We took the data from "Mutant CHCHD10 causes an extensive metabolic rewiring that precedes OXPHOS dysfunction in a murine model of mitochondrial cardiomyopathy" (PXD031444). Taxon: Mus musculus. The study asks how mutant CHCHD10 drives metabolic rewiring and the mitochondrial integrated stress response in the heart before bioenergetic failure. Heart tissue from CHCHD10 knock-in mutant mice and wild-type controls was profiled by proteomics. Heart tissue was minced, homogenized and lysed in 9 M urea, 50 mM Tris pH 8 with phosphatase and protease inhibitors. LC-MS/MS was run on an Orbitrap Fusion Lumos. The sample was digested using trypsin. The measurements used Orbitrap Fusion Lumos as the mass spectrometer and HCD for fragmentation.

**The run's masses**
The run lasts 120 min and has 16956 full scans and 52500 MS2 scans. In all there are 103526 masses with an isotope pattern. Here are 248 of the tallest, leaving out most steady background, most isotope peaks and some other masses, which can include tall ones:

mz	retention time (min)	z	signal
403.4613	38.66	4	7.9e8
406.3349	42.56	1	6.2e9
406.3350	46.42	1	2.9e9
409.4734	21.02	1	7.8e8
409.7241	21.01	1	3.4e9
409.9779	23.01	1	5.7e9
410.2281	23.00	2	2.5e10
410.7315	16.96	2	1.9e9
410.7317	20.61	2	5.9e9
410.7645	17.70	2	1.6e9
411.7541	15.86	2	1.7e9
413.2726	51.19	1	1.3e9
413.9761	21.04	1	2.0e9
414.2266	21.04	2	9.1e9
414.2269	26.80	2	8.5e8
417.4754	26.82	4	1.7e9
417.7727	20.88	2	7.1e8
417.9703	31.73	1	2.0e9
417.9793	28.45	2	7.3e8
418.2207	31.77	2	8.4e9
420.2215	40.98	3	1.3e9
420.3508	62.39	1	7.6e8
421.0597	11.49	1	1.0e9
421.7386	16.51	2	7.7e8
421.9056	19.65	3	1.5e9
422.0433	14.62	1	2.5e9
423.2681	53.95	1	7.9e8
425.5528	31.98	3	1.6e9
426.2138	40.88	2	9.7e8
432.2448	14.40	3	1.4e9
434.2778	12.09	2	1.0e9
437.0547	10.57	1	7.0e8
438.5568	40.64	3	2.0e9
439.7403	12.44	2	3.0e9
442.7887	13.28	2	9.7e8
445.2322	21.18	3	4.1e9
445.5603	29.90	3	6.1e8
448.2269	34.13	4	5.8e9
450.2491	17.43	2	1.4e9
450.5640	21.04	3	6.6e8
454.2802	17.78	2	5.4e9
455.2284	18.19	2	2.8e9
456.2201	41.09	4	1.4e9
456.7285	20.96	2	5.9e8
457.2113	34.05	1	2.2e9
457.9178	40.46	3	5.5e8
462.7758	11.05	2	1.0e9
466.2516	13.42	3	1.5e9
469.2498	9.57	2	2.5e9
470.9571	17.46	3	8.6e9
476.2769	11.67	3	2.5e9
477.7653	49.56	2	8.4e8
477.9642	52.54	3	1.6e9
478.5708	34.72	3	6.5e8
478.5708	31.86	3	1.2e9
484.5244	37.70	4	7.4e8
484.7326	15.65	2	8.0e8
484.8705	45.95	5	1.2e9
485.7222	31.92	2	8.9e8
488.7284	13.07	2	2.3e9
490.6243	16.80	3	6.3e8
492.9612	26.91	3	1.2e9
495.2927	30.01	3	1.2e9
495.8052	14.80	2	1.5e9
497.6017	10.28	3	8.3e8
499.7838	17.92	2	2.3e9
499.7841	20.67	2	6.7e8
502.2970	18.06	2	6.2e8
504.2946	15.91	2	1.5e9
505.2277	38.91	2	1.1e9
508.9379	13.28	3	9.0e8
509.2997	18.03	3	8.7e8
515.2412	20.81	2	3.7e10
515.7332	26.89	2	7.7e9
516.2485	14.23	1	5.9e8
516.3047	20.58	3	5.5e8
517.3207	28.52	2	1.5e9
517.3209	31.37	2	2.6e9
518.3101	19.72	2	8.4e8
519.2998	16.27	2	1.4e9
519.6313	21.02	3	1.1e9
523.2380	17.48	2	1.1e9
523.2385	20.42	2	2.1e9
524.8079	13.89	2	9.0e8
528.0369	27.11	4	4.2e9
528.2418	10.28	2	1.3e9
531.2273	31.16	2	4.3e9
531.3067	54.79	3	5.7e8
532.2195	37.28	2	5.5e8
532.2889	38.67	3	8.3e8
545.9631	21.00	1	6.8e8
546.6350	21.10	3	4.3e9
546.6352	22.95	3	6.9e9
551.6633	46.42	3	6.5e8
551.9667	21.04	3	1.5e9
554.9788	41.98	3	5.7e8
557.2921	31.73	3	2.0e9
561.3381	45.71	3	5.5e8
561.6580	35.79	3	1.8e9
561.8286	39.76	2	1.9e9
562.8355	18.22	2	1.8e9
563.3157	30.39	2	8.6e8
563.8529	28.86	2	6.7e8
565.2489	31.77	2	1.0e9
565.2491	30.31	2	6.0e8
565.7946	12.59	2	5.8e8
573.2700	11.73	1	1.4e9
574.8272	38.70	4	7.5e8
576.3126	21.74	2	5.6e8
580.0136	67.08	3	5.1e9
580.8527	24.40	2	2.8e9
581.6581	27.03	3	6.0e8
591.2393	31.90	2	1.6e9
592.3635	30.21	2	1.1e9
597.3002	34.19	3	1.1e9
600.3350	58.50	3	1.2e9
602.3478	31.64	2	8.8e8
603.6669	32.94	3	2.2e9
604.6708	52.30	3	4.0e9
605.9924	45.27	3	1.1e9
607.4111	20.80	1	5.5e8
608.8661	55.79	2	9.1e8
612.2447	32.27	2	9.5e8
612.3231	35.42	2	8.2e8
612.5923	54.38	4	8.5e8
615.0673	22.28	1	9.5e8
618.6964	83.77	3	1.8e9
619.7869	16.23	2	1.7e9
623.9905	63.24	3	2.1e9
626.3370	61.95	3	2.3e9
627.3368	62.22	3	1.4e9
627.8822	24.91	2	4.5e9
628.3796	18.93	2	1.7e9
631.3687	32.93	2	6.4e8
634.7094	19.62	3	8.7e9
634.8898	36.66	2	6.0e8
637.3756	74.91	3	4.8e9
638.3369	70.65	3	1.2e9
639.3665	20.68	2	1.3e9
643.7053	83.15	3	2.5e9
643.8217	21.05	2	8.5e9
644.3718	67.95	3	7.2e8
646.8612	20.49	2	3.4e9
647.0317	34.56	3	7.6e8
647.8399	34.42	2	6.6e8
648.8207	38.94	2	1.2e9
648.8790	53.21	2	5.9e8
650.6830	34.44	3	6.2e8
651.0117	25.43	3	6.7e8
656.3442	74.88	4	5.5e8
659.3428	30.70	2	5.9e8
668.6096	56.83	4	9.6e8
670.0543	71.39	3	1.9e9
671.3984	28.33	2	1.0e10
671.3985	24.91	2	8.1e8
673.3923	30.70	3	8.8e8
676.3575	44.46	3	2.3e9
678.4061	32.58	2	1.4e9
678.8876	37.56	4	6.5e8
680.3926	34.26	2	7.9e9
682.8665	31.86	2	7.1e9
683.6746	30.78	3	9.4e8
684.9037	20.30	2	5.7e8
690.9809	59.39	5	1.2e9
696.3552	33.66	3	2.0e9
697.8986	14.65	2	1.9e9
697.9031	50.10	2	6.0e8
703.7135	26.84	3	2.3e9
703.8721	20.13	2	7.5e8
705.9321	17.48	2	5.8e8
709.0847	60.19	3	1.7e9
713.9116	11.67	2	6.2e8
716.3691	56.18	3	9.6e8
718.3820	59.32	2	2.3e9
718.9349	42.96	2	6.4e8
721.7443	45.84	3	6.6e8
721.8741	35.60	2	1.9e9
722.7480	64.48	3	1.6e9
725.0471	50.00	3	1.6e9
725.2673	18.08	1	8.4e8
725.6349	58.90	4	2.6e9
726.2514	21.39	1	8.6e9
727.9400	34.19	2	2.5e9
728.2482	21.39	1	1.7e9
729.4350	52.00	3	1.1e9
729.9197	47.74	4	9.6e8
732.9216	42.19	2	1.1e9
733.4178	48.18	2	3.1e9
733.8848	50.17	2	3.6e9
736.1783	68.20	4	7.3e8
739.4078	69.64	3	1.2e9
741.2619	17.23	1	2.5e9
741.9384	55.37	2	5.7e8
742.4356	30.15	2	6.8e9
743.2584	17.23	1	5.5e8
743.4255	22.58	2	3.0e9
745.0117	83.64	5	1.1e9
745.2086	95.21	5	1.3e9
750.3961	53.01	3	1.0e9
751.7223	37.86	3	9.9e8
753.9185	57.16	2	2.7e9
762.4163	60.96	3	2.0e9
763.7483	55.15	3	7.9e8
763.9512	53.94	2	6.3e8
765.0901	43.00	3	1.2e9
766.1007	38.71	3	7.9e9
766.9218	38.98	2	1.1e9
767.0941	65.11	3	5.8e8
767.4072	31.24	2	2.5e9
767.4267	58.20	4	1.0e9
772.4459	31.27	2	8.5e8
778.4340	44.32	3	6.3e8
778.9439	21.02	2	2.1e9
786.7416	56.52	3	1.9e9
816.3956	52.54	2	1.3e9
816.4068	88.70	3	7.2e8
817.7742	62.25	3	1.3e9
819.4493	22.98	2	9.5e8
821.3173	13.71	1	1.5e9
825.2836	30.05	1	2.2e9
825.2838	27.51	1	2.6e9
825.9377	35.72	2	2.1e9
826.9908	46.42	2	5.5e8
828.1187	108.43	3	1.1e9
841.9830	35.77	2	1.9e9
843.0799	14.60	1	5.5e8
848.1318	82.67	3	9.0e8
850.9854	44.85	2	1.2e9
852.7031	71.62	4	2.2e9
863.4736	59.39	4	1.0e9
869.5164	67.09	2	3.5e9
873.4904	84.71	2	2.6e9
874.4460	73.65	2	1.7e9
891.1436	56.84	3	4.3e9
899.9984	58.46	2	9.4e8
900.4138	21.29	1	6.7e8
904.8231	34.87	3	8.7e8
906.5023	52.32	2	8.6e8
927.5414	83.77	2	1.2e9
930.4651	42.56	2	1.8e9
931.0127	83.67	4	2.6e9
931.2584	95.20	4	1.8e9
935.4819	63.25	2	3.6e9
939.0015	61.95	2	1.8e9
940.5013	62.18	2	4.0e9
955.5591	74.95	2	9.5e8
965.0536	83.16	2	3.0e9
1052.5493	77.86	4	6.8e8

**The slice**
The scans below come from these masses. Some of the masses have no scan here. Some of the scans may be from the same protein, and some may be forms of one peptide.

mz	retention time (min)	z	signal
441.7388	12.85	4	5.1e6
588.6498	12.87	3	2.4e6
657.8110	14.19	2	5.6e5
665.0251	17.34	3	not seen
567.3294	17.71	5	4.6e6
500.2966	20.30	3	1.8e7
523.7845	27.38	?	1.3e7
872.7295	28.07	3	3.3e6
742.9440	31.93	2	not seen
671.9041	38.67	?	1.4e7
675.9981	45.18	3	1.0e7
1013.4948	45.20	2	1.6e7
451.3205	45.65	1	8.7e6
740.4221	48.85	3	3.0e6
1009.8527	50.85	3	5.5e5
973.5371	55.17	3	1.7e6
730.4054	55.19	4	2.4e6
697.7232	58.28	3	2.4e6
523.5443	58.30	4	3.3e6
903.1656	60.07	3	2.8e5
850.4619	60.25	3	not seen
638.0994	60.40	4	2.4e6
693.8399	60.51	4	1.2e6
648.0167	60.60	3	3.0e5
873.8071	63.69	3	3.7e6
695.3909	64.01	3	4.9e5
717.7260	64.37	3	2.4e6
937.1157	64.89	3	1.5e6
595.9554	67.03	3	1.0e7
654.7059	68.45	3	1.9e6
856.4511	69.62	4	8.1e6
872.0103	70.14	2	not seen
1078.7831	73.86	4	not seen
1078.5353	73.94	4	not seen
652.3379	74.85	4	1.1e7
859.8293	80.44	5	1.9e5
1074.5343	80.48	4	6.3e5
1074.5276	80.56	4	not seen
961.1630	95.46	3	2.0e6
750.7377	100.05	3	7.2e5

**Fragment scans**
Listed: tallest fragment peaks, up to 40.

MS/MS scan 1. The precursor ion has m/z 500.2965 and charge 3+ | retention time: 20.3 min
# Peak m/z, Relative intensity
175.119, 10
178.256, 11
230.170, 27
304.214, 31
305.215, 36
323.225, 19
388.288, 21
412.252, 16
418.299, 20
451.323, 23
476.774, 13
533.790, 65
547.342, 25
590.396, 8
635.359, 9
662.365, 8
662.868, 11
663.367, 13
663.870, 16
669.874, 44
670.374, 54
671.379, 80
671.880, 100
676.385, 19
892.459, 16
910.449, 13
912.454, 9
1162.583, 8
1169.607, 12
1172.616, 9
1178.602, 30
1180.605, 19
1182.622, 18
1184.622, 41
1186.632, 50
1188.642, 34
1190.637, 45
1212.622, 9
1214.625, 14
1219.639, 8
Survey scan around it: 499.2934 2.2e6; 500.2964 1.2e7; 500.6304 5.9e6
Peptide candidates:
  [+304.2071]-LEETDRK[+304.2071]	secure, 99%
Explained peaks: 304.214 [y2^2+], 305.215 [tag ion], 412.252 [y4^2+], 418.299 [b1], 451.323 [y1], 476.774 [y5^2+], 547.342 [b2], 590.396 [y2-NH3], 676.385 [b3], 892.459 [b5]

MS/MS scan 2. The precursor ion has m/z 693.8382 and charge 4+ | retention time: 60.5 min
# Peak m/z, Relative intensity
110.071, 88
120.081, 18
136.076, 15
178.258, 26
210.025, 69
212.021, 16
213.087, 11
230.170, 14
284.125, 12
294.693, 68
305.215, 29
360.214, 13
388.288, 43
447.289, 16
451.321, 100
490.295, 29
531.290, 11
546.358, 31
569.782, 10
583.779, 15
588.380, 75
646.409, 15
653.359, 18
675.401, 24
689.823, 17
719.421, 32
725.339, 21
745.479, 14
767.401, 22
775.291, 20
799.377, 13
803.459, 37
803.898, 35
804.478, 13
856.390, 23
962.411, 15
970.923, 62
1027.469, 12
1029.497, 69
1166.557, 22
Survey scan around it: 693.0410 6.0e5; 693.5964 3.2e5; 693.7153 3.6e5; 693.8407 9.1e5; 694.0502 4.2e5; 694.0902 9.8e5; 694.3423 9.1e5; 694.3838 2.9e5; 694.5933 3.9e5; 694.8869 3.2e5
Peptide candidates:
  [+304.2071]-GQYNFDHPDAFDNDLMHK[+304.2071]	secure, 99%
Explained peaks: 110.071 [H immonium], 120.081 [F immonium], 136.076 [Y immonium], 213.087 [int(PD)], 284.125 [int(PDA)], 294.693 [y2^2+], 305.215 [tag ion], 360.214 [y3^2+], 451.321 [y1], 490.295 [b2], 531.290 [y6^2+], 583.779 [b7^2+], 588.380 [y2], 653.359 [b3], 689.823 [b9^2+], 719.421 [y3], 725.339 [b10^2+], 767.401 [b4], 803.898 [y11^2+], 856.390 [b12^2+], 962.411 [b14-NH3^2+], 970.923 [b14^2+], 1027.469 [b15^2+], 1029.497 [b6], 1166.557 [b7]

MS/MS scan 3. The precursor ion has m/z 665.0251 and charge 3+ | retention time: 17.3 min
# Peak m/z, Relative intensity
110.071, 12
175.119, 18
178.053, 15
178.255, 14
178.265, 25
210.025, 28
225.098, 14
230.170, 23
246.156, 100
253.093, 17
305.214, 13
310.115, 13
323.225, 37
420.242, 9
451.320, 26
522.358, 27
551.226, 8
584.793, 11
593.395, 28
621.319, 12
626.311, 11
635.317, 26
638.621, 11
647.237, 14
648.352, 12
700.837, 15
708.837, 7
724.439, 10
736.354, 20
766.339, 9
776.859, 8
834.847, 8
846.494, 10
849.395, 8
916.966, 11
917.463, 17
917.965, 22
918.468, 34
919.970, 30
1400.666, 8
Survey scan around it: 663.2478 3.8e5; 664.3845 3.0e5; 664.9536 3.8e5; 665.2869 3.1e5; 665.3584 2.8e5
Peptide candidates:
  [+304.2071]-SRSESETSTMAAK[+304.2071]	probable, 90%
Explained peaks: 305.214 [tag ion], 451.320 [y1], 522.358 [y2], 584.793 [b8^2+], 593.395 [y3], 626.311 [b9-H2O^2+], 635.317 [b9^2+], 700.837 [b10^2+], 724.439 [y4], 736.354 [b11^2+], 1400.666 [b10]

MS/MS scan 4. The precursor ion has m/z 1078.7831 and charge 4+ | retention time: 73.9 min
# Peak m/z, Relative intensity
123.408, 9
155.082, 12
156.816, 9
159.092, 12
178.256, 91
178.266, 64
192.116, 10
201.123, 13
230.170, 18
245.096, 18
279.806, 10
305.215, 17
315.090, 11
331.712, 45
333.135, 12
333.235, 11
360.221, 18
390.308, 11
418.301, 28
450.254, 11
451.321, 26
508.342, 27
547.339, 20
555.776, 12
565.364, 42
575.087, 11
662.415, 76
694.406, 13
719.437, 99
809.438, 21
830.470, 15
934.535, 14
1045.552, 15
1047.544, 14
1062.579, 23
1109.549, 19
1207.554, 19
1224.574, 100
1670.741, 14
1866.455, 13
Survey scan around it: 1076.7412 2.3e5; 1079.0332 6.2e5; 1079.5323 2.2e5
Peptide candidates:
  [+304.2071]-IEFDNDADPMSESK[+304.2071]EDQWM[+15.9949]GVTVQSQGPGGK[+304.2071] with an M+1 precursor	outside chance, 35%
  [+304.2071]-IEFDNDADPM[+15.9949]SESK[+304.2071]EDQWMGVTVQSQGPGGK[+304.2071] with an M+1 precursor	outside chance, 30%
  [+304.2071]-IEFDNDADPMSESK[+304.2071]EDQW[+15.9949]MGVTVQSQGPGGK[+304.2071] with an M+1 precursor	outside chance, 20%
  [+304.2071]-IEFDNDADP[+15.9949]MSESK[+304.2071]EDQWMGVTVQSQGPGGK[+304.2071] with an M+1 precursor	outside chance, 5%
Too few site-determining ions to place the modification firmly.
Explained peaks for the first candidate: 155.082 [int(GP)], 159.092 [W immonium], 201.123 [int(VT)], 305.215 [tag ion], 331.712 [y4^2+], 360.221 [y5^2+], 390.308 [a1], 418.301 [b1], 451.321 [y1], 508.342 [y2], 547.339 [b2], 565.364 [y3], 662.415 [y4], 694.406 [b3], 719.437 [y5], 809.438 [b4], 830.470 [y6-NH3], 934.535 [y7], 1045.552 [y8-NH3], 1062.579 [y8], 1109.549 [b7], 1207.554 [b8-NH3], 1224.574 [b8]

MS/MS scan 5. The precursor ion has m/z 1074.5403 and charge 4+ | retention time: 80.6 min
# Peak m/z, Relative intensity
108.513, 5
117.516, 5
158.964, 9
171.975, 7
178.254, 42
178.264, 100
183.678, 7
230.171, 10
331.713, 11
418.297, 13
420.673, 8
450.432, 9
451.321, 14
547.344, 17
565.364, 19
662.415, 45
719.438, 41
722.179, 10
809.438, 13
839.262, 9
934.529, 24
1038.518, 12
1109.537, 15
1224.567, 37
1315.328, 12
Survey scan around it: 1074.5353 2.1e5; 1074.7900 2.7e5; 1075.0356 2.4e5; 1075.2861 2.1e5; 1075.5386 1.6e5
Peptide candidates:
  [+304.2071]-IEFDNDADPMSESK[+304.2071]EDQWMGVTVQSQGPGGK[+304.2071]	probable, 90%
Explained peaks: 331.713 [y4^2+], 418.297 [b1], 451.321 [y1], 547.344 [b2], 565.364 [y3], 662.415 [y4], 719.438 [y5], 809.438 [b4], 934.529 [y7], 1038.518 [b6], 1109.537 [b7], 1224.567 [b8]

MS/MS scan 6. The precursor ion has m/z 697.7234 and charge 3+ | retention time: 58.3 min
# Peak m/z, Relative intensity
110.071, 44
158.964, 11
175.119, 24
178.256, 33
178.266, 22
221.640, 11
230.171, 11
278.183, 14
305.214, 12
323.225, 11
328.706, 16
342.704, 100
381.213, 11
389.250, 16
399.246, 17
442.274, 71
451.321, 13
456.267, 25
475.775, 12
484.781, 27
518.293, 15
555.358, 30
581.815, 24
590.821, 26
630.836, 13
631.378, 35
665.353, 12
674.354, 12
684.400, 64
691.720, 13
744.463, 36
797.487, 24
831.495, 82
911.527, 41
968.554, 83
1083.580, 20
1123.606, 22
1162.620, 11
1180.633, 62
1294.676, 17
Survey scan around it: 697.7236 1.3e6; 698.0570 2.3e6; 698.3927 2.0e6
Peptide candidates:
  [+304.2071]-HLEINPDHSIIETLR	secure, 99%
Explained peaks: 110.071 [H immonium], 175.119 [y1], 221.640 [b1^2+], 278.183 [b2^2+], 305.214 [tag ion], 342.704 [b3^2+], 389.250 [y3], 399.246 [b4^2+], 442.274 [b1], 456.267 [b5^2+], 475.775 [y8-H2O^2+], 484.781 [y8^2+], 518.293 [y4], 555.358 [b2], 581.815 [y10-H2O^2+], 590.821 [y10^2+], 630.836 [b8^2+], 631.378 [y5], 665.353 [b9-H2O^2+], 674.354 [b9^2+], 684.400 [b3], 691.720 [precursor-H2O^3+], 744.463 [y6], 797.487 [b4], 831.495 [y7], 911.527 [b5], 968.554 [y8], 1083.580 [y9], 1123.606 [b7], 1162.620 [y10-H2O], 1180.633 [y10], 1294.676 [y11]

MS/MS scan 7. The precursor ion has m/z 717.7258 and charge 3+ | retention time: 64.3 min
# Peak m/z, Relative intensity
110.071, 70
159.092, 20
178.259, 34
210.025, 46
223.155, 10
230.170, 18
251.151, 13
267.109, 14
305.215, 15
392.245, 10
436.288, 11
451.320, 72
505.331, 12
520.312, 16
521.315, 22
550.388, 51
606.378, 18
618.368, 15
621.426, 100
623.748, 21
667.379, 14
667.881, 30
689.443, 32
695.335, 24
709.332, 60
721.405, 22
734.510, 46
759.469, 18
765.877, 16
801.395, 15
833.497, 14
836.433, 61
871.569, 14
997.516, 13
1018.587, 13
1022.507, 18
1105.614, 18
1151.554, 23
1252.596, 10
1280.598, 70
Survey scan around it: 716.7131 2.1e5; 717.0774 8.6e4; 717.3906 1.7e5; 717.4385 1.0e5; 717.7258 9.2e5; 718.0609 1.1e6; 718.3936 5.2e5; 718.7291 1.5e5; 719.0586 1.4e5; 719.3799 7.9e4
Peptide candidates:
  [+304.2071]-SLTN[+0.9840]DWEEHLAVK[+304.2071]	secure, 99%
Explained peaks: 110.071 [H immonium], 159.092 [W immonium], 223.155 [int(HL-CO)], 251.151 [int(HL)], 267.109 [int(EH)], 305.215 [tag ion], 392.245 [b1], 436.288 [y5^2+], 451.320 [y1], 505.331 [b2], 550.388 [y2], 606.378 [b3], 621.426 [y3], 709.332 [b9^2+], 721.405 [b4], 734.510 [y4], 765.877 [b10^2+], 801.395 [b11^2+], 836.433 [b5], 871.569 [y5], 1022.507 [b6], 1151.554 [b7], 1252.596 [a8], 1280.598 [b8]

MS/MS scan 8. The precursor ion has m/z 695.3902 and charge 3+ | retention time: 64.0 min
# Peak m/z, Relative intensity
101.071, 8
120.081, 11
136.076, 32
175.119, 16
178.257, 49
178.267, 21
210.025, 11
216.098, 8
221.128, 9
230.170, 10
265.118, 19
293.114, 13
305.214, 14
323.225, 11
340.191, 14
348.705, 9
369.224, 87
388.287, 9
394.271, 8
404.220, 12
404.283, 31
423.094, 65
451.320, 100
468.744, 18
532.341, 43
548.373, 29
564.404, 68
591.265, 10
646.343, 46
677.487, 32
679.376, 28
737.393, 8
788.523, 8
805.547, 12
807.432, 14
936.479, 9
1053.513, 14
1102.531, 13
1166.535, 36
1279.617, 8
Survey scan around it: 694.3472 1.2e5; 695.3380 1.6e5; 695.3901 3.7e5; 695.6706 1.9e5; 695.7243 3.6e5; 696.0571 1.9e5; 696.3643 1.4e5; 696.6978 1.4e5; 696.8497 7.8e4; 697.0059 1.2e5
Peptide candidates:
  [+304.2071]-VQM[+15.9949]QEDDIQLLK[+304.2071]	secure, 99%
Explained peaks: 101.071 [Q immonium], 305.214 [tag ion], 404.283 [b1], 451.320 [y1], 532.341 [b2], 564.404 [y2], 677.487 [y3], 679.376 [b3], 788.523 [y4-NH3], 805.547 [y4], 807.432 [b4], 936.479 [b5], 1102.531 [b7-CH4SO], 1166.535 [b7], 1279.617 [b8]

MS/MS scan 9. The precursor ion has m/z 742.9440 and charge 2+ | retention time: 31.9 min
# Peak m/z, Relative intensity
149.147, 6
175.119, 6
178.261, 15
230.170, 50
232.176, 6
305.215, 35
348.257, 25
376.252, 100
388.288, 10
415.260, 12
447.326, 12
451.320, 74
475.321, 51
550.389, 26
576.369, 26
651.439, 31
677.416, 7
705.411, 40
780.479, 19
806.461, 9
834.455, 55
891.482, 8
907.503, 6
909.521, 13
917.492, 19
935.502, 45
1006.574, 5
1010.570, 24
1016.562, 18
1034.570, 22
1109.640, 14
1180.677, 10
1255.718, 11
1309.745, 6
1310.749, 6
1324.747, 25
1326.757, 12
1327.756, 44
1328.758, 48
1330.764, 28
Peptide candidates:
  [+304.2071]-AVTEETVK[+304.2071]	secure, 99%
Explained peaks: 305.215 [tag ion], 348.257 [a1], 376.252 [b1], 447.326 [a2], 451.320 [y1], 475.321 [b2], 550.389 [y2], 576.369 [b3], 651.439 [y3], 677.416 [a4], 705.411 [b4], 780.479 [y4], 806.461 [a5], 834.455 [b5], 907.503 [a6], 909.521 [y5], 917.492 [b6-H2O], 935.502 [b6], 1006.574 [a7], 1010.570 [y6], 1016.562 [b7-H2O], 1034.570 [b7], 1109.640 [y7]

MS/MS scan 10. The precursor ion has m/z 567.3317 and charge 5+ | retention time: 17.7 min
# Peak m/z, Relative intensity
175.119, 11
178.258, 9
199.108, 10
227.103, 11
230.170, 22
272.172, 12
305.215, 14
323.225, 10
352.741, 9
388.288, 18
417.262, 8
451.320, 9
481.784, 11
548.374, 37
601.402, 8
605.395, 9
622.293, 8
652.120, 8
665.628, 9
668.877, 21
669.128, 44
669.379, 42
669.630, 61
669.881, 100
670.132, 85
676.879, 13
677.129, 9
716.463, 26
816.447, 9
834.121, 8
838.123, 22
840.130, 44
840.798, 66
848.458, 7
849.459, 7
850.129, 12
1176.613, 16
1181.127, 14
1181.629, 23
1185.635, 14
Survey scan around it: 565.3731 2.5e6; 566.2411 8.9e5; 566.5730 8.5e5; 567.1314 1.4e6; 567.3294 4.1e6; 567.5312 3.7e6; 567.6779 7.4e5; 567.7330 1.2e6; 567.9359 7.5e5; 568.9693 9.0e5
Peptide candidates:
  [+304.2071]-K[+304.2071]EEEGQK[+304.2071]EEEK[+304.2071]PR	probable, 90%
Explained peaks: 175.119 [y1], 272.172 [y2], 305.215 [tag ion], 352.741 [y3^2+], 417.262 [y4^2+], 481.784 [y5^2+]

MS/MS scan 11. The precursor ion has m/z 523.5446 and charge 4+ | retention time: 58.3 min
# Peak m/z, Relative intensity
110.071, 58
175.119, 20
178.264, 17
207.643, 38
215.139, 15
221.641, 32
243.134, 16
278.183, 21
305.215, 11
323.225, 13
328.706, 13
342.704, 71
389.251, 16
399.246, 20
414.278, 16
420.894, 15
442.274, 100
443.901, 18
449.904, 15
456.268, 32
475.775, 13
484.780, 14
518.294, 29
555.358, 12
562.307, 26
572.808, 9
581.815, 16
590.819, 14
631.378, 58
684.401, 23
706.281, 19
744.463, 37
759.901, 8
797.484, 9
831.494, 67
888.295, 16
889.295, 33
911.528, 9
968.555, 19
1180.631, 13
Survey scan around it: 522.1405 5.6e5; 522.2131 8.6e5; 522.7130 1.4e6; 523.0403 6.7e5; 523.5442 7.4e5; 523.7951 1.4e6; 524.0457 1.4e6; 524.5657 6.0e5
The same neutral mass as scan 6, in a different charge state and at about the same time. The peaks in common include scan 6's y4, y5, y6, y7, y8, y8^2+, y10 and y10^2+.
Peptide candidates:
  [+304.2071]-HLEINPDHSIIETLR	secure, 99%
Explained peaks: 110.071 [H immonium], 175.119 [y1], 215.139 [int(TL)], 221.641 [b1^2+], 243.134 [int(LE)], 278.183 [b2^2+], 305.215 [tag ion], 342.704 [b3^2+], 389.251 [y3], 399.246 [b4^2+], 414.278 [a1], 420.894 [b8^3+], 442.274 [b1], 449.904 [b9^3+], 456.268 [b5^2+], 475.775 [y8-H2O^2+], 484.780 [y8^2+], 518.294 [y4], 555.358 [b2], 562.307 [b7^2+], 581.815 [y10-H2O^2+], 590.819 [y10^2+], 631.378 [y5], 684.401 [b3], 744.463 [y6], 759.901 [y13-H2O^2+], 797.484 [b4], 831.494 [y7], 911.528 [b5], 968.555 [y8], 1180.631 [y10]

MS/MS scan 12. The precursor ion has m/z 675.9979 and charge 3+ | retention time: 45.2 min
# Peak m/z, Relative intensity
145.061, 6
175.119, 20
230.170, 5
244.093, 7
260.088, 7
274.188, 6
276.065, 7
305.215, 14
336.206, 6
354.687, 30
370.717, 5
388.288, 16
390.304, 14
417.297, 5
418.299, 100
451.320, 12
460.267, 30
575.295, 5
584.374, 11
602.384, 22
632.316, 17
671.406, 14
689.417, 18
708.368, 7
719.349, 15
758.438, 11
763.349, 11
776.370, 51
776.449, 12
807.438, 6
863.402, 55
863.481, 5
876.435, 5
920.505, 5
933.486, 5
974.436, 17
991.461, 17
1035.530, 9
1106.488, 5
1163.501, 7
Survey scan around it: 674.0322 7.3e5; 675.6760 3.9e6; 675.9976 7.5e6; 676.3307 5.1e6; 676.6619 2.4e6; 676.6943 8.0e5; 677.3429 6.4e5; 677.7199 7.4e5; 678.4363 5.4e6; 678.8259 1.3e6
Peptide candidates:
  [+304.2071]-LPSSSSGDQSGSGDWVR	secure, 99%
Explained peaks: 145.061 [int(SG)], 175.119 [y1], 244.093 [int(DQ)], 260.088 [int(SGD)], 274.188 [y2], 305.215 [tag ion], 390.304 [a1], 418.299 [b1], 460.267 [y3], 575.295 [y4], 584.374 [b3-H2O], 602.384 [b3], 632.316 [y5], 671.406 [b4-H2O], 689.417 [b4], 719.349 [y6], 758.438 [b5-H2O], 776.370 [y7], 776.449 [b5], 863.402 [y8], 863.481 [b6], 920.505 [b7], 974.436 [y9-NH3], 991.461 [y9], 1035.530 [b8], 1106.488 [y10], 1163.501 [y11]

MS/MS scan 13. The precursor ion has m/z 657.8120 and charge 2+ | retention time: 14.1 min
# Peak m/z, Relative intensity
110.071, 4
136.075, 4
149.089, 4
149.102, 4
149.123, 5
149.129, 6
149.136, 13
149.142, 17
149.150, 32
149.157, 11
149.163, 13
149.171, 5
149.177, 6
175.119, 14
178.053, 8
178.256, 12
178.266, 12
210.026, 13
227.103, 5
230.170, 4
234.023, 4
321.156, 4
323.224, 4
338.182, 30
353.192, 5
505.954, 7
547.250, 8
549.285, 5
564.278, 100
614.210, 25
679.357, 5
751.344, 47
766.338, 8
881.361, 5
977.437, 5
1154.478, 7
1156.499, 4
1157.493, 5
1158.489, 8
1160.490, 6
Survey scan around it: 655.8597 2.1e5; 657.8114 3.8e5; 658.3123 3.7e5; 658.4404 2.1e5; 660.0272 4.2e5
Peptide candidates:
  [+304.2071]-EDSDPEYR	secure, 99%
Explained peaks: 136.075 [Y immonium], 175.119 [y1], 227.103 [int(PE)], 321.156 [y2-NH3], 338.182 [y2], 547.250 [y4-NH3], 549.285 [b2], 564.278 [y4], 751.344 [b4], 766.338 [y6], 881.361 [y7], 977.437 [b6]

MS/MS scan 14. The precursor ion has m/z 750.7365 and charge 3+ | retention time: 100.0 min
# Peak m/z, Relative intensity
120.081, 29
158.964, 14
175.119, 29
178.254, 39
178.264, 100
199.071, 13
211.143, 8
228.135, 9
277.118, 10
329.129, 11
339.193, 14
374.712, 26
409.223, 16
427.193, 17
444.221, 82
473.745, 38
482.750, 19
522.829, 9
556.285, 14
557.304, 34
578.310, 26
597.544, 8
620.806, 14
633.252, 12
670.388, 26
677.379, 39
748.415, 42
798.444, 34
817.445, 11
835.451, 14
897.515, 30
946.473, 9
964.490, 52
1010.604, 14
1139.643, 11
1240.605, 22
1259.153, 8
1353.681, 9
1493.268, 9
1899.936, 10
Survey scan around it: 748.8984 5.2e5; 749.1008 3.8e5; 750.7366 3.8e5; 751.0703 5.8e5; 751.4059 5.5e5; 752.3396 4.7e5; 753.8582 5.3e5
Peptide candidates:
  [+304.2071]-DSAVASEFELVQLLPGDR	secure, 99%
Explained peaks: 120.081 [F immonium], 175.119 [y1], 211.143 [int(LP)], 228.135 [int(VQ)], 277.118 [int(EF)], 427.193 [y4-NH3], 444.221 [y4], 557.304 [y5], 578.310 [b3], 670.388 [y6], 677.379 [b4], 748.415 [b5], 798.444 [y7], 817.445 [b6-H2O], 835.451 [b6], 897.515 [y8], 946.473 [b7-H2O], 964.490 [b7], 1010.604 [y9], 1139.643 [y10], 1240.605 [b9], 1353.681 [b10]

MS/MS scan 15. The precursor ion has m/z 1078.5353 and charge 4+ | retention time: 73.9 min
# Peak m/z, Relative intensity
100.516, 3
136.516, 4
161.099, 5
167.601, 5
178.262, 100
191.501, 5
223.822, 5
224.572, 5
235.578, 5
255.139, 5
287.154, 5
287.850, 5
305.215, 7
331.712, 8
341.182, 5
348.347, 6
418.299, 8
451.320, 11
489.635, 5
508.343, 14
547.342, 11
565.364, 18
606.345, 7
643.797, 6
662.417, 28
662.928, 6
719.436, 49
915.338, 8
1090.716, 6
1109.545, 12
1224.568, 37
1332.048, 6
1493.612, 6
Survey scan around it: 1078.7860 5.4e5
Peptide candidates:
  [+304.2071]-IEFDNDADPMSESK[+304.2071]EDQWM[+15.9949]GVTVQSQGPGGK[+304.2071]	uncertain, 45%
  [+304.2071]-IEFDNDADPM[+15.9949]SESK[+304.2071]EDQWMGVTVQSQGPGGK[+304.2071]	uncertain, 45%
Too few site-determining ions to place the modification firmly.
Explained peaks for the first candidate: 305.215 [tag ion], 331.712 [y4^2+], 418.299 [b1], 451.320 [y1], 508.343 [y2], 547.342 [b2], 565.364 [y3], 662.417 [y4], 719.436 [y5], 1109.545 [b7], 1224.568 [b8]

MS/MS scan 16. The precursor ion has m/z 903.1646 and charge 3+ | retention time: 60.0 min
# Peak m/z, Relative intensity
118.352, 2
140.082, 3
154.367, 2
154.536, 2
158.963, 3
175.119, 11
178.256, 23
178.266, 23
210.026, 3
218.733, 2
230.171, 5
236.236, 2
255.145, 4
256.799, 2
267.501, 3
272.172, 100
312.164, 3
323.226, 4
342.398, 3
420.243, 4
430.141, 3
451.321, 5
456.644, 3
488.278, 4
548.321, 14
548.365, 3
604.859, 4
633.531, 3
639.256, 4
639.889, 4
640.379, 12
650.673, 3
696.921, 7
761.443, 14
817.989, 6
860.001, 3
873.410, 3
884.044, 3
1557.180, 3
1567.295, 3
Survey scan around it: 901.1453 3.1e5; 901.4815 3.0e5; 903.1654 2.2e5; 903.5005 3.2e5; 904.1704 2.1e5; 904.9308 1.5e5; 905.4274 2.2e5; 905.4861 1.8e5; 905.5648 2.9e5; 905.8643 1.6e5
Peptide candidates:
  [+304.2071]-DQK[+304.2071]DIALEITVTNSPSDPR	secure, 99%
Explained peaks: 175.119 [y1], 255.145 [y2-NH3], 272.172 [y2], 420.243 [b1], 548.321 [b4^2+], 604.859 [b5^2+], 640.379 [b6^2+], 696.921 [b7^2+], 761.443 [b8^2+], 817.989 [b9^2+], 860.001 [b10-NH3^2+], 873.410 [y8]

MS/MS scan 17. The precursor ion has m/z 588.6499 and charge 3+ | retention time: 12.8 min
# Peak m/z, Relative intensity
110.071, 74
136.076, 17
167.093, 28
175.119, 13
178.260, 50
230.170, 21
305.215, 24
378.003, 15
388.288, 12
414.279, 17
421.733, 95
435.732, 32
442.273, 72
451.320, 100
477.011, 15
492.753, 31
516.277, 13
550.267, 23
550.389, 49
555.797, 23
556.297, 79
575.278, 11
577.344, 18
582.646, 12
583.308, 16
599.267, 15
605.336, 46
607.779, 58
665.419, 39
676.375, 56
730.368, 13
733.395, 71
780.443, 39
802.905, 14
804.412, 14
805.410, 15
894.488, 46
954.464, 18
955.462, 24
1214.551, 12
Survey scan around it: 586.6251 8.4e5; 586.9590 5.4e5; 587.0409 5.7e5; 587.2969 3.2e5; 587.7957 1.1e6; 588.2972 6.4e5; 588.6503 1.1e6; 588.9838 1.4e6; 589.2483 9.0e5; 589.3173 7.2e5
Peptide candidates:
  [+304.2071]-HYAGHNDDVK[+304.2071]	secure, 99%
Explained peaks: 110.071 [H immonium], 136.076 [Y immonium], 305.215 [tag ion], 414.279 [a1], 435.732 [b5^2+], 442.273 [b1], 451.320 [y1], 492.753 [b6^2+], 516.277 [y6^2+], 550.267 [b7^2+], 550.389 [y2], 577.344 [a2], 582.646 [precursor-H2O^3+], 599.267 [b8-NH3^2+], 605.336 [b2], 607.779 [b8^2+], 665.419 [y3], 676.375 [b3], 733.395 [b4], 780.443 [y4], 894.488 [y5], 1214.551 [b8]

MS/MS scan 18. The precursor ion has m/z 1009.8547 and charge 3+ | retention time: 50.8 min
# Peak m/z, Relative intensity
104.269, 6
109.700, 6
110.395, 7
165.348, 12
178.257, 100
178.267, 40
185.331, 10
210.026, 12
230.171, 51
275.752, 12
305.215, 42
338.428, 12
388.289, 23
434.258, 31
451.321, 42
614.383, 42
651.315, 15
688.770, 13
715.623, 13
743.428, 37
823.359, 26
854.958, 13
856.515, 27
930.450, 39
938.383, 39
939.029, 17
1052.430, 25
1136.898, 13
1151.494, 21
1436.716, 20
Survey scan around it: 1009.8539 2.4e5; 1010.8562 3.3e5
Peptide candidates:
  [+304.2071]-EGC[+57.0215]GDDNVC[+57.0215]NSNLK[+304.2071]LEYK[+304.2071]	secure, 99%
Explained peaks: 305.215 [tag ion], 434.258 [b1], 451.321 [y1], 614.383 [y2], 651.315 [b3], 743.428 [y3], 823.359 [b5], 856.515 [y4], 938.383 [b6], 939.029 [y10^2+], 1052.430 [b7], 1151.494 [b8]

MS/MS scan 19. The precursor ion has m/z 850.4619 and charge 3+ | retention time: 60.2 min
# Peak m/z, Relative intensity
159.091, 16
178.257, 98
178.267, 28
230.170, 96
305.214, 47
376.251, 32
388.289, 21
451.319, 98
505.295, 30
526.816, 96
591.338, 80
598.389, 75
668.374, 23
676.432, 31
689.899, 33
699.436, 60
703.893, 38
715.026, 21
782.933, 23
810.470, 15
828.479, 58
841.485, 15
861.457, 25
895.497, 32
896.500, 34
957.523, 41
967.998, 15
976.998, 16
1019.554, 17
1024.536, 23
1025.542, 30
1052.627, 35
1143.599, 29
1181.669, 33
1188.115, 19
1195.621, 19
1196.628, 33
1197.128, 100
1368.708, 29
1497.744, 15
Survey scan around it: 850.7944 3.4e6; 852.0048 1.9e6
Peptide candidates:
  [+304.2071]-AEK[+304.2071]DEPGAWEETFK[+304.2071]	secure, 99%
Explained peaks: 159.091 [W immonium], 305.214 [tag ion], 376.251 [b1], 451.319 [y1], 505.295 [b2], 526.816 [b4^2+], 591.338 [b5^2+], 598.389 [y2], 668.374 [b7^2+], 699.436 [y3], 703.893 [b8^2+], 810.470 [y4-H2O], 828.479 [y4], 861.457 [b10^2+], 957.523 [y5], 1052.627 [b4], 1143.599 [y6], 1181.669 [b5], 1196.628 [y7-H2O], 1368.708 [y9], 1497.744 [y10]

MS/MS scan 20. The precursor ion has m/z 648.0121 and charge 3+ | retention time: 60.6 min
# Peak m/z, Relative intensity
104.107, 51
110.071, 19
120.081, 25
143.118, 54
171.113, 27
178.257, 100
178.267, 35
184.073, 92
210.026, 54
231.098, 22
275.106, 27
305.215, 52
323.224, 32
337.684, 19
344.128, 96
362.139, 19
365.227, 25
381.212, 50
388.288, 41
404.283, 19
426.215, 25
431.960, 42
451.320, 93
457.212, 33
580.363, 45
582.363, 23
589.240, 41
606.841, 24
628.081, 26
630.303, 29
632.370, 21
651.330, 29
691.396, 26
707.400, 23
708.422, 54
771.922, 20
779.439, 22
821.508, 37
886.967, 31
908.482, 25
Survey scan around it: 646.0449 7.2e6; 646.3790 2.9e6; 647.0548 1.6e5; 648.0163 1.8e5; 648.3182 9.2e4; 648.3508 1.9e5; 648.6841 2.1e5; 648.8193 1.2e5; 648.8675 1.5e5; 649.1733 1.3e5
Peptide candidates:
  AVTEETVK[+304.2071]EFMTPR	uncertain, 55%
Explained peaks: 120.081 [F immonium], 143.118 [a2], 171.113 [b2], 305.215 [tag ion], 606.841 [y7^2+], 651.330 [y5]

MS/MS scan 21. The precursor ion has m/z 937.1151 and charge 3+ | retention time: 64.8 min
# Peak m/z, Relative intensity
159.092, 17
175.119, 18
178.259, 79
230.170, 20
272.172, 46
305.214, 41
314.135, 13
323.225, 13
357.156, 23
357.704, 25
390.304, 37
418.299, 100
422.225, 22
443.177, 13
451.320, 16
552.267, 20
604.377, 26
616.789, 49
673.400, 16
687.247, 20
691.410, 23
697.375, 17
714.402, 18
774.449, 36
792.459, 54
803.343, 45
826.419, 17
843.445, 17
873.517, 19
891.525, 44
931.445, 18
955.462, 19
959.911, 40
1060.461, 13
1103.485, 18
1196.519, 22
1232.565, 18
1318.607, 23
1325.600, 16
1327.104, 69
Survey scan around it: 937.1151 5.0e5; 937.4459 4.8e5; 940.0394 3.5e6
Peptide candidates:
  [+304.2071]-IWSTVPTDEEDEMEEATNRPR	secure, 99%
Explained peaks: 159.092 [W immonium], 175.119 [y1], 272.172 [y2], 305.214 [tag ion], 314.135 [int(PTD)], 357.704 [y6^2+], 390.304 [a1], 418.299 [b1], 422.225 [y7^2+], 443.177 [int(PTDE)], 552.267 [y9^2+], 604.377 [b2], 616.789 [y10^2+], 673.400 [b3-H2O], 687.247 [int(PTDEED)], 691.410 [b3], 697.375 [y6-NH3], 714.402 [y6], 774.449 [b4-H2O], 792.459 [b4], 803.343 [y13^2+], 826.419 [y7-NH3], 843.445 [y7], 873.517 [b5-H2O], 891.525 [b5], 931.445 [precursor-NH3^3+], 955.462 [y8-NH3], 959.911 [y16^2+], 1103.485 [y19^2+], 1196.519 [y20^2+], 1232.565 [y10]

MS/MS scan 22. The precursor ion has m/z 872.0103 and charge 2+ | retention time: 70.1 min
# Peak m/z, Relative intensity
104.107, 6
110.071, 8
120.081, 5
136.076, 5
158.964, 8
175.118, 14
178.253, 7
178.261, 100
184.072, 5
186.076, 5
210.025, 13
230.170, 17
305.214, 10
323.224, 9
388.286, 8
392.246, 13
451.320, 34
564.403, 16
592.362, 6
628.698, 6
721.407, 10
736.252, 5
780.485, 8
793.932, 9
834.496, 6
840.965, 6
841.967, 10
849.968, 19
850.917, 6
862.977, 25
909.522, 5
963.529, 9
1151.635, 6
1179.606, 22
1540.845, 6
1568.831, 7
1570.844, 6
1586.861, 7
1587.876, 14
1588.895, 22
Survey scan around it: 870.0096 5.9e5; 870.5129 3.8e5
Peptide candidates:
  [+304.2071]-SLSELETDIK[+304.2071]	secure, 99%
Explained peaks: 305.214 [tag ion], 392.246 [b1], 451.320 [y1], 564.403 [y2], 592.362 [b3], 721.407 [b4], 780.485 [y4], 834.496 [b5], 909.522 [y5], 963.529 [b6], 1179.606 [b8]

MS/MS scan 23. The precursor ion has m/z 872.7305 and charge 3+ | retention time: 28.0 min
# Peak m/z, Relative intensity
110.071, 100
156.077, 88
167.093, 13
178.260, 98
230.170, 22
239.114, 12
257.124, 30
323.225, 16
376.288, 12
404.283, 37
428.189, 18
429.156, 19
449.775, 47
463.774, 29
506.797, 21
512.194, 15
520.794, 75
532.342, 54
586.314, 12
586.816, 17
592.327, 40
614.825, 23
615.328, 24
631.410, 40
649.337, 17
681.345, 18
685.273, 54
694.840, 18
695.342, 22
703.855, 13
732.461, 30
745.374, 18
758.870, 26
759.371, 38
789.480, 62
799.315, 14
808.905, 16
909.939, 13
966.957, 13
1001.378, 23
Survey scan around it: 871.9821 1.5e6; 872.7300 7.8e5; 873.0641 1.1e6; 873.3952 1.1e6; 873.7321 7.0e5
Peptide candidates:
  [+304.2071]-VQVTGHNMGC[+57.0215]QVSDNPC[+57.0215]GNTH	secure, 99%
Explained peaks: 110.071 [H immonium], 156.077 [y1], 239.114 [y2-H2O], 257.124 [y2], 376.288 [a1], 404.283 [b1], 428.189 [y4], 429.156 [int(NPC[+57.0215]G)], 463.774 [b6^2+], 520.794 [b7^2+], 532.342 [b2], 586.314 [b8^2+], 586.816 [b8^2+ iso1], 614.825 [b9^2+], 615.328 [b9^2+ iso1], 631.410 [b3], 685.273 [y6], 694.840 [b10^2+], 695.342 [b10^2+ iso1], 732.461 [b4], 758.870 [b11^2+], 759.371 [b11^2+ iso1], 789.480 [b5], 799.315 [y7], 1001.378 [y9]

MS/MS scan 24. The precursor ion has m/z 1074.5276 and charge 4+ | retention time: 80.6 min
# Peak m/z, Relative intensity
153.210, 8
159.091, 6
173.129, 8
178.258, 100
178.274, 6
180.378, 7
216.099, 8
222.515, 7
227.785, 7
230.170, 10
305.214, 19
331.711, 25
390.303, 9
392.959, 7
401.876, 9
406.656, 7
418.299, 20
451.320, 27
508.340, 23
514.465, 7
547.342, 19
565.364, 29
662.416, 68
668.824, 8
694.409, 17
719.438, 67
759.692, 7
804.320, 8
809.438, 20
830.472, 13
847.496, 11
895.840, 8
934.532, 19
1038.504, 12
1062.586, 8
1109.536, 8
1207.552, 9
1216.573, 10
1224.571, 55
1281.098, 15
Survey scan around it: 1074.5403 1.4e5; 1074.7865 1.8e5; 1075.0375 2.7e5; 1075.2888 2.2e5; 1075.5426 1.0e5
The same precursor as scan 5 and at about the same time. The peaks in common include that scan's b7, b8, y1, y3, y4, y4^2+, y5 and y7.
Peptide candidates:
  [+304.2071]-IEFDNDADPMSESK[+304.2071]EDQWMGVTVQSQGPGGK[+304.2071]	probable, 90%
Explained peaks: 159.091 [W immonium], 216.099 [int(QS)], 305.214 [tag ion], 331.711 [y4^2+], 390.303 [a1], 418.299 [b1], 451.320 [y1], 508.340 [y2], 547.342 [b2], 565.364 [y3], 662.416 [y4], 694.409 [b3], 719.438 [y5], 809.438 [b4], 830.472 [y6-NH3], 847.496 [y6], 934.532 [y7], 1038.504 [b6], 1062.586 [y8], 1109.536 [b7], 1207.552 [b8-NH3], 1216.573 [b16^2+], 1224.571 [b8]

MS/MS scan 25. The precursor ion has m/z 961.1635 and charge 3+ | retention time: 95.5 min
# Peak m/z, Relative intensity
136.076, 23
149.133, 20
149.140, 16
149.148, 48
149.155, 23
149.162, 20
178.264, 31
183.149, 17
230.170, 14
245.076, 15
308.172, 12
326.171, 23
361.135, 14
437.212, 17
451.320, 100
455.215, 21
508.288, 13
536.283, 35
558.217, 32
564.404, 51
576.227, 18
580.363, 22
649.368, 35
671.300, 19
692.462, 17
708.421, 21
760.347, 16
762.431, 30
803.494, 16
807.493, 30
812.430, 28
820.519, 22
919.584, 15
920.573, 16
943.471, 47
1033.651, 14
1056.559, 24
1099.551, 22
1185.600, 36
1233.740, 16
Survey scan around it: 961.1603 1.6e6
Peptide candidates:
  HGLEVIYMIEPIDEYC[+57.0215]VQQLK[+304.2071]	secure, 99%
Explained peaks: 136.076 [Y immonium], 245.076 [int(DE)], 308.172 [b3], 326.171 [int(PID)], 437.212 [b4], 451.320 [y1], 455.215 [int(EPID)], 508.288 [a5], 536.283 [b5], 564.404 [y2], 649.368 [b6], 692.462 [y3], 803.494 [y4-NH3], 812.430 [b7], 820.519 [y4], 919.584 [y5], 943.471 [b8], 1056.559 [b9], 1185.600 [b10]

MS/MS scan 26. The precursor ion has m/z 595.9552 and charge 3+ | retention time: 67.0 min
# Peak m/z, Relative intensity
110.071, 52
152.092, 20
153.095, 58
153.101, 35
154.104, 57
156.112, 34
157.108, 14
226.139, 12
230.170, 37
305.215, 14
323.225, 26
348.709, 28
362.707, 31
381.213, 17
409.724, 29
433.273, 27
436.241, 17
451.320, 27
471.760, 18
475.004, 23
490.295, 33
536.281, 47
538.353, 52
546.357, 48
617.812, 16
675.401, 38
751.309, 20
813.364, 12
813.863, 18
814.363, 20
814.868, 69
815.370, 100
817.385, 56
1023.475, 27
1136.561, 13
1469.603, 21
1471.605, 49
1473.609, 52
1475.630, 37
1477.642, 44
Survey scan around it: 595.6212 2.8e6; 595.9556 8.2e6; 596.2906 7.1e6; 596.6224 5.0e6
Peptide candidates: unidentified

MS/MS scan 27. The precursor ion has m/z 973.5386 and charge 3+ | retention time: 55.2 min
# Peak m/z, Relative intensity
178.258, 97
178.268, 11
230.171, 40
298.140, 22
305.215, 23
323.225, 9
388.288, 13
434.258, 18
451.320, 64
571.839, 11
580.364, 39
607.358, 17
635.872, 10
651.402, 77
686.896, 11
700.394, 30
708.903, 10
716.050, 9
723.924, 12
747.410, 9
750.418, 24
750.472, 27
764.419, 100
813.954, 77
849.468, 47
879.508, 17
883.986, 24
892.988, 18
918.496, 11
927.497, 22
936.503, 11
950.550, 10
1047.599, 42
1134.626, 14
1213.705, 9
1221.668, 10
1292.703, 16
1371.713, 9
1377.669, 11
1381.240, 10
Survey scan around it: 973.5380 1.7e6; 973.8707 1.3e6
Peptide candidates:
  [+304.2071]-EFK[+304.2071]EAGEQVASSPAEVAEK[+304.2071]	secure, 99%
Explained peaks: 298.140 [int(PAE)], 305.215 [tag ion], 434.258 [b1], 451.320 [y1], 571.839 [b4^2+], 580.364 [y2], 607.358 [b5^2+], 635.872 [b6^2+], 651.402 [y3], 700.394 [b7^2+], 750.472 [y4], 764.419 [b8^2+], 813.954 [b9^2+], 849.468 [b10^2+], 879.508 [y5], 883.986 [b11-H2O^2+], 892.988 [b11^2+], 927.497 [b12-H2O^2+], 936.503 [b12^2+], 950.550 [y6], 1047.599 [y7], 1134.626 [y8], 1213.705 [b5], 1221.668 [y9], 1292.703 [y10]

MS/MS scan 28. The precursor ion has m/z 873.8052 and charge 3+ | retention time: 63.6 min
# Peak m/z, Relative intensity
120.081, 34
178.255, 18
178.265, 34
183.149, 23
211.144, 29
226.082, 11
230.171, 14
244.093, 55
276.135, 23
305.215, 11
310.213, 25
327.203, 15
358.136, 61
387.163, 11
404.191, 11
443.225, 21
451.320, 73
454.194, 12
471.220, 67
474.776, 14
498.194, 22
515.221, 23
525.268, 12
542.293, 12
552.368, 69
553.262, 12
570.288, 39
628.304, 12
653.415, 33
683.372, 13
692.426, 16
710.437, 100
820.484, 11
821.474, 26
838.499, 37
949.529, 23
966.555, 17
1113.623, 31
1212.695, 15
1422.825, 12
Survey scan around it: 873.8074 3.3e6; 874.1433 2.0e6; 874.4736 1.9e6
Peptide candidates:
  NENLVITGNNQPIVFQQGTTK[+304.2071]	secure, 99%
Explained peaks: 120.081 [F immonium], 183.149 [int(PI-CO)], 211.144 [int(PI)], 226.082 [b2-H2O], 244.093 [b2], 276.135 [int(FQ)], 305.215 [tag ion], 310.213 [int(PIV)], 327.203 [int(NLV)], 358.136 [b3], 387.163 [int(TGNN)], 404.191 [int(FQQ)], 443.225 [a4], 451.320 [y1], 454.194 [b4-NH3], 471.220 [b4], 474.776 [y6-H2O^2+], 542.293 [a5], 552.368 [y2], 553.262 [b5-NH3], 570.288 [b5], 653.415 [y3], 683.372 [b6], 692.426 [y4-H2O], 710.437 [y4], 820.484 [y5-H2O], 821.474 [y5-NH3], 838.499 [y5], 949.529 [y6-NH3], 966.555 [y6], 1113.623 [y7], 1212.695 [y8], 1422.825 [y10]

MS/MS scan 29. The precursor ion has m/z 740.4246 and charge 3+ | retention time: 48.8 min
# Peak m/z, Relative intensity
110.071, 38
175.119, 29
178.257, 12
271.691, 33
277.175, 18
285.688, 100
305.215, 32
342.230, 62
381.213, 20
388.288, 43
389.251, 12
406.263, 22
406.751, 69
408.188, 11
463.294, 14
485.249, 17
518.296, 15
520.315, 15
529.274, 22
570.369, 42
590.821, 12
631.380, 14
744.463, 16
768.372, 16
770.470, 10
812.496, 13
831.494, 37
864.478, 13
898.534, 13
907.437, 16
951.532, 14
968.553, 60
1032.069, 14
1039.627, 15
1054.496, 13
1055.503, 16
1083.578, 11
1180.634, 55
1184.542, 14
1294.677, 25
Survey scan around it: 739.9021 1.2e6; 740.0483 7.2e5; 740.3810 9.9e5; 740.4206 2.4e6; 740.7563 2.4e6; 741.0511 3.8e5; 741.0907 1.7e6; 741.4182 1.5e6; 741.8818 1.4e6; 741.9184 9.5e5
Relative to scan 11, the neutral mass is about 128.10 Da heavier. Shared peaks include that scan's y3, y4, y5, y6, y7, y8, y10 and y10^2+. Moved by the same mass, divided by the ion's charge: scan 11's b1 to 570.369 (b2 here), b1^2+ to 285.688 (b2^2+ here), b2^2+ to 342.230 (b3^2+ here), b3 to 812.496 (b4 here), b3^2+ to 406.751 (b4^2+ here).
Peptide candidates:
  [+304.2071]-KHLEINPDHSIIETLR	uncertain, 55%
  K[+304.2071]HLEINPDHSIIETLR	uncertain, 45%
Too few site-determining ions to place the modification firmly.
Explained peaks for the first candidate: 110.071 [H immonium], 175.119 [y1], 277.175 [b2-NH3^2+], 285.688 [b2^2+], 305.215 [tag ion], 342.230 [b3^2+], 389.251 [y3], 406.751 [b4^2+], 463.294 [b5^2+], 518.296 [y4], 520.315 [b6^2+], 570.369 [b2], 590.821 [y10^2+], 631.380 [y5], 744.463 [y6], 812.496 [b4], 831.494 [y7], 951.532 [y8-NH3], 968.553 [y8], 1039.627 [b6], 1083.578 [y9], 1180.634 [y10], 1294.677 [y11]

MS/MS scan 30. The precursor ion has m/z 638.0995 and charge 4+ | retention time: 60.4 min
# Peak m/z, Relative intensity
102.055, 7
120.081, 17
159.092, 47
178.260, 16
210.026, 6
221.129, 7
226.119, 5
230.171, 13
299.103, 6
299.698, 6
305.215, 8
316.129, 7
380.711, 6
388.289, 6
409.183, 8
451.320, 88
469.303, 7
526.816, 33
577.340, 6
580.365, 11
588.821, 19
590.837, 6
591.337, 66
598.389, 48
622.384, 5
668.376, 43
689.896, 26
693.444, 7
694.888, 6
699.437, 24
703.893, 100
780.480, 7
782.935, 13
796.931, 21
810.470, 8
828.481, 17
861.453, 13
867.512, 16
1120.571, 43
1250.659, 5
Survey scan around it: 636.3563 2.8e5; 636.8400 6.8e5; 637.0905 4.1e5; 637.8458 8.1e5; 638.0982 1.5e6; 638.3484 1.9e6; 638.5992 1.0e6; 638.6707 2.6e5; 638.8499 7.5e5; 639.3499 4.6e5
The same neutral mass as scan 19, at another charge and at about the same time. The peaks in common include that scan's b5^2+, b7^2+, b8^2+, b10^2+, y1, y2, y3 and y4.
Peptide candidates:
  [+304.2071]-AEK[+304.2071]DEPGAWEETFK[+304.2071]	secure, 99%
Explained peaks: 102.055 [E immonium], 120.081 [F immonium], 159.092 [W immonium], 226.119 [int(PGA)], 299.698 [y2^2+], 305.215 [tag ion], 316.129 [int(WE)], 451.320 [y1], 469.303 [b3^2+], 526.816 [b4^2+], 591.337 [b5^2+], 598.389 [y2], 668.376 [b7^2+], 694.888 [b8-H2O^2+], 699.437 [y3], 703.893 [b8^2+], 796.931 [b9^2+], 810.470 [y4-H2O], 828.481 [y4], 861.453 [b10^2+]

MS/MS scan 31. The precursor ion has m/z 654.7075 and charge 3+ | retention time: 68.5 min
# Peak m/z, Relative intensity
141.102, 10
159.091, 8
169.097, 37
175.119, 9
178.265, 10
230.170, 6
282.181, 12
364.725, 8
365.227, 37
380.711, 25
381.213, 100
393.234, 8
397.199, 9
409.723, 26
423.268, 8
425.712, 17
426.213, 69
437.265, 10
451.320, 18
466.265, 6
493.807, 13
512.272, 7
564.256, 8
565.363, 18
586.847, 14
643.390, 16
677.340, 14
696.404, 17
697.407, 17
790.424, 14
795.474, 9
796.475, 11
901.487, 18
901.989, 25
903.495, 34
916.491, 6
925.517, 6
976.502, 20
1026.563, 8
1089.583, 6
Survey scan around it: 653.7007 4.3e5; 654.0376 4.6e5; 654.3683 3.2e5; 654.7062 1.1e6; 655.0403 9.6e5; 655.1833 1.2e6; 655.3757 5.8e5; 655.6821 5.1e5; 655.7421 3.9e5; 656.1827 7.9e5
Peptide candidates:
  [+304.2071]-RVNQAIWLLC[+57.0215]TGAR	probable, 90%
Explained peaks: 159.091 [W immonium], 175.119 [y1], 393.234 [b4-NH3^2+], 437.265 [b5^2+], 493.807 [b6^2+], 564.256 [y5], 586.847 [b7^2+], 643.390 [b8^2+], 677.340 [y6], 790.424 [y7], 976.502 [y8], 1089.583 [y9]

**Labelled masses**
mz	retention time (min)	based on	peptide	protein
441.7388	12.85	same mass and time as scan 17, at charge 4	[+304.2071]-HYAGHNDDVK[+304.2071]	Eml1
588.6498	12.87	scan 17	[+304.2071]-HYAGHNDDVK[+304.2071]	Eml1
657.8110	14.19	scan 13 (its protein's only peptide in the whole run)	[+304.2071]-EDSDPEYR	Wdr7 (rests on one peptide)
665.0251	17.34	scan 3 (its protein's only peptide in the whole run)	[+304.2071]-SRSESETSTMAAK[+304.2071]	Ark2n (rests on one peptide)
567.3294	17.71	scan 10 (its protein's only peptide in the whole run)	[+304.2071]-K[+304.2071]EEEGQK[+304.2071]EEEK[+304.2071]PR	Psip1 (rests on one peptide)
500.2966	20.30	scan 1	[+304.2071]-LEETDRK[+304.2071]	Qars1
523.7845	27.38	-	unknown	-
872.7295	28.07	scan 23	[+304.2071]-VQVTGHNMGC[+57.0215]QVSDNPC[+57.0215]GNTH	Sgcb
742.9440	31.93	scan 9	[+304.2071]-AVTEETVK[+304.2071]	Wars1
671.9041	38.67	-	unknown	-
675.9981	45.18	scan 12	[+304.2071]-LPSSSSGDQSGSGDWVR	Sgcb
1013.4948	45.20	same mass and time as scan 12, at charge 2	[+304.2071]-LPSSSSGDQSGSGDWVR	Sgcb
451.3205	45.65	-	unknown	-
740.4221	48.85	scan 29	[+304.2071]-KHLEINPDHSIIETLR (site uncertain)	Hsp90aa1
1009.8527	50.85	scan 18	[+304.2071]-EGC[+57.0215]GDDNVC[+57.0215]NSNLK[+304.2071]LEYK[+304.2071]	Itga6
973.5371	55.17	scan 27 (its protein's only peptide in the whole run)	[+304.2071]-EFK[+304.2071]EAGEQVASSPAEVAEK[+304.2071]	Hibadh (rests on one peptide)
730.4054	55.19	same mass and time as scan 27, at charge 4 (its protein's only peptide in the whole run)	[+304.2071]-EFK[+304.2071]EAGEQVASSPAEVAEK[+304.2071]	Hibadh (rests on one peptide)
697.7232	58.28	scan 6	[+304.2071]-HLEINPDHSIIETLR	Hsp90aa1
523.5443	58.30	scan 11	[+304.2071]-HLEINPDHSIIETLR	Hsp90aa1
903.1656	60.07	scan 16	[+304.2071]-DQK[+304.2071]DIALEITVTNSPSDPR	Itga6
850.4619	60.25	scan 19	[+304.2071]-AEK[+304.2071]DEPGAWEETFK[+304.2071]	Ganab
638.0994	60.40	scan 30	[+304.2071]-AEK[+304.2071]DEPGAWEETFK[+304.2071]	Ganab
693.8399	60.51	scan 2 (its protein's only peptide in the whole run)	[+304.2071]-GQYNFDHPDAFDNDLMHK[+304.2071]	Uck1 (rests on one peptide)
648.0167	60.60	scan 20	AVTEETVK[+304.2071]EFMTPR (uncertain)	Wars1, if the peptide is right
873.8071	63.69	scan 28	NENLVITGNNQPIVFQQGTTK[+304.2071]	Sgcb
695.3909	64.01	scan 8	[+304.2071]-VQM[+15.9949]QEDDIQLLK[+304.2071]	Eml1
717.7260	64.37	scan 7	[+304.2071]-SLTN[+0.9840]DWEEHLAVK[+304.2071]	Hsp90aa1
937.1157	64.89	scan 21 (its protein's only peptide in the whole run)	[+304.2071]-IWSTVPTDEEDEMEEATNRPR	Wdr12 (rests on one peptide)
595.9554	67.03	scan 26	unknown	-
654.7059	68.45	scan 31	[+304.2071]-RVNQAIWLLC[+57.0215]TGAR	Rps5
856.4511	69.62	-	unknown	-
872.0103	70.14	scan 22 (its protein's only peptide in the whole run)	[+304.2071]-SLSELETDIK[+304.2071]	Mrs2 (rests on one peptide)
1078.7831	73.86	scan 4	[+304.2071]-IEFDNDADPMSESK[+304.2071]EDQWM[+15.9949]GVTVQSQGPGGK[+304.2071] with an M+1 precursor (site uncertain)	Itga6
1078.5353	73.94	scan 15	[+304.2071]-IEFDNDADPMSESK[+304.2071]EDQWM[+15.9949]GVTVQSQGPGGK[+304.2071] (site uncertain)	Itga6
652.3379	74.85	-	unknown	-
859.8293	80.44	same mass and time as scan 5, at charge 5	[+304.2071]-IEFDNDADPMSESK[+304.2071]EDQWMGVTVQSQGPGGK[+304.2071]	Itga6
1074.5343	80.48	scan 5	[+304.2071]-IEFDNDADPMSESK[+304.2071]EDQWMGVTVQSQGPGGK[+304.2071]	Itga6
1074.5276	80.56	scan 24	[+304.2071]-IEFDNDADPMSESK[+304.2071]EDQWMGVTVQSQGPGGK[+304.2071]	Itga6
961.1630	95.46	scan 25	HGLEVIYMIEPIDEYC[+57.0215]VQQLK[+304.2071]	Hsp90aa1
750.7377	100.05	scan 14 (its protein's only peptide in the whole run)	[+304.2071]-DSAVASEFELVQLLPGDR	Rgl2 (rests on one peptide)

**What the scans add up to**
- Scans 4, 5, 15, 16, 18 and 24: 3 peptides of Integrin alpha-6 (Itga6, Q61739). These scans cover residues 97-127, 624-641 and 668-686 of its 1091 residues.
- Scans 6, 7, 11, 25 and 29: 4 peptides of Heat shock protein HSP 90-alpha (Hsp90aa1, P07901). These scans cover residues 316-328, 515-535 and 633-648 of its 733 residues.
- Scans 8 and 17: 2 peptides of Echinoderm microtubule-associated protein-like 1 (Eml1, Q05BC3). These scans cover residues 45-56 and 265-274 of its 814 residues.
- Scans 12, 23 and 28: 3 peptides of Beta-sarcoglycan (Sgcb, P82349). These scans cover residues 134-154, 270-286 and 300-320 of its 320 residues.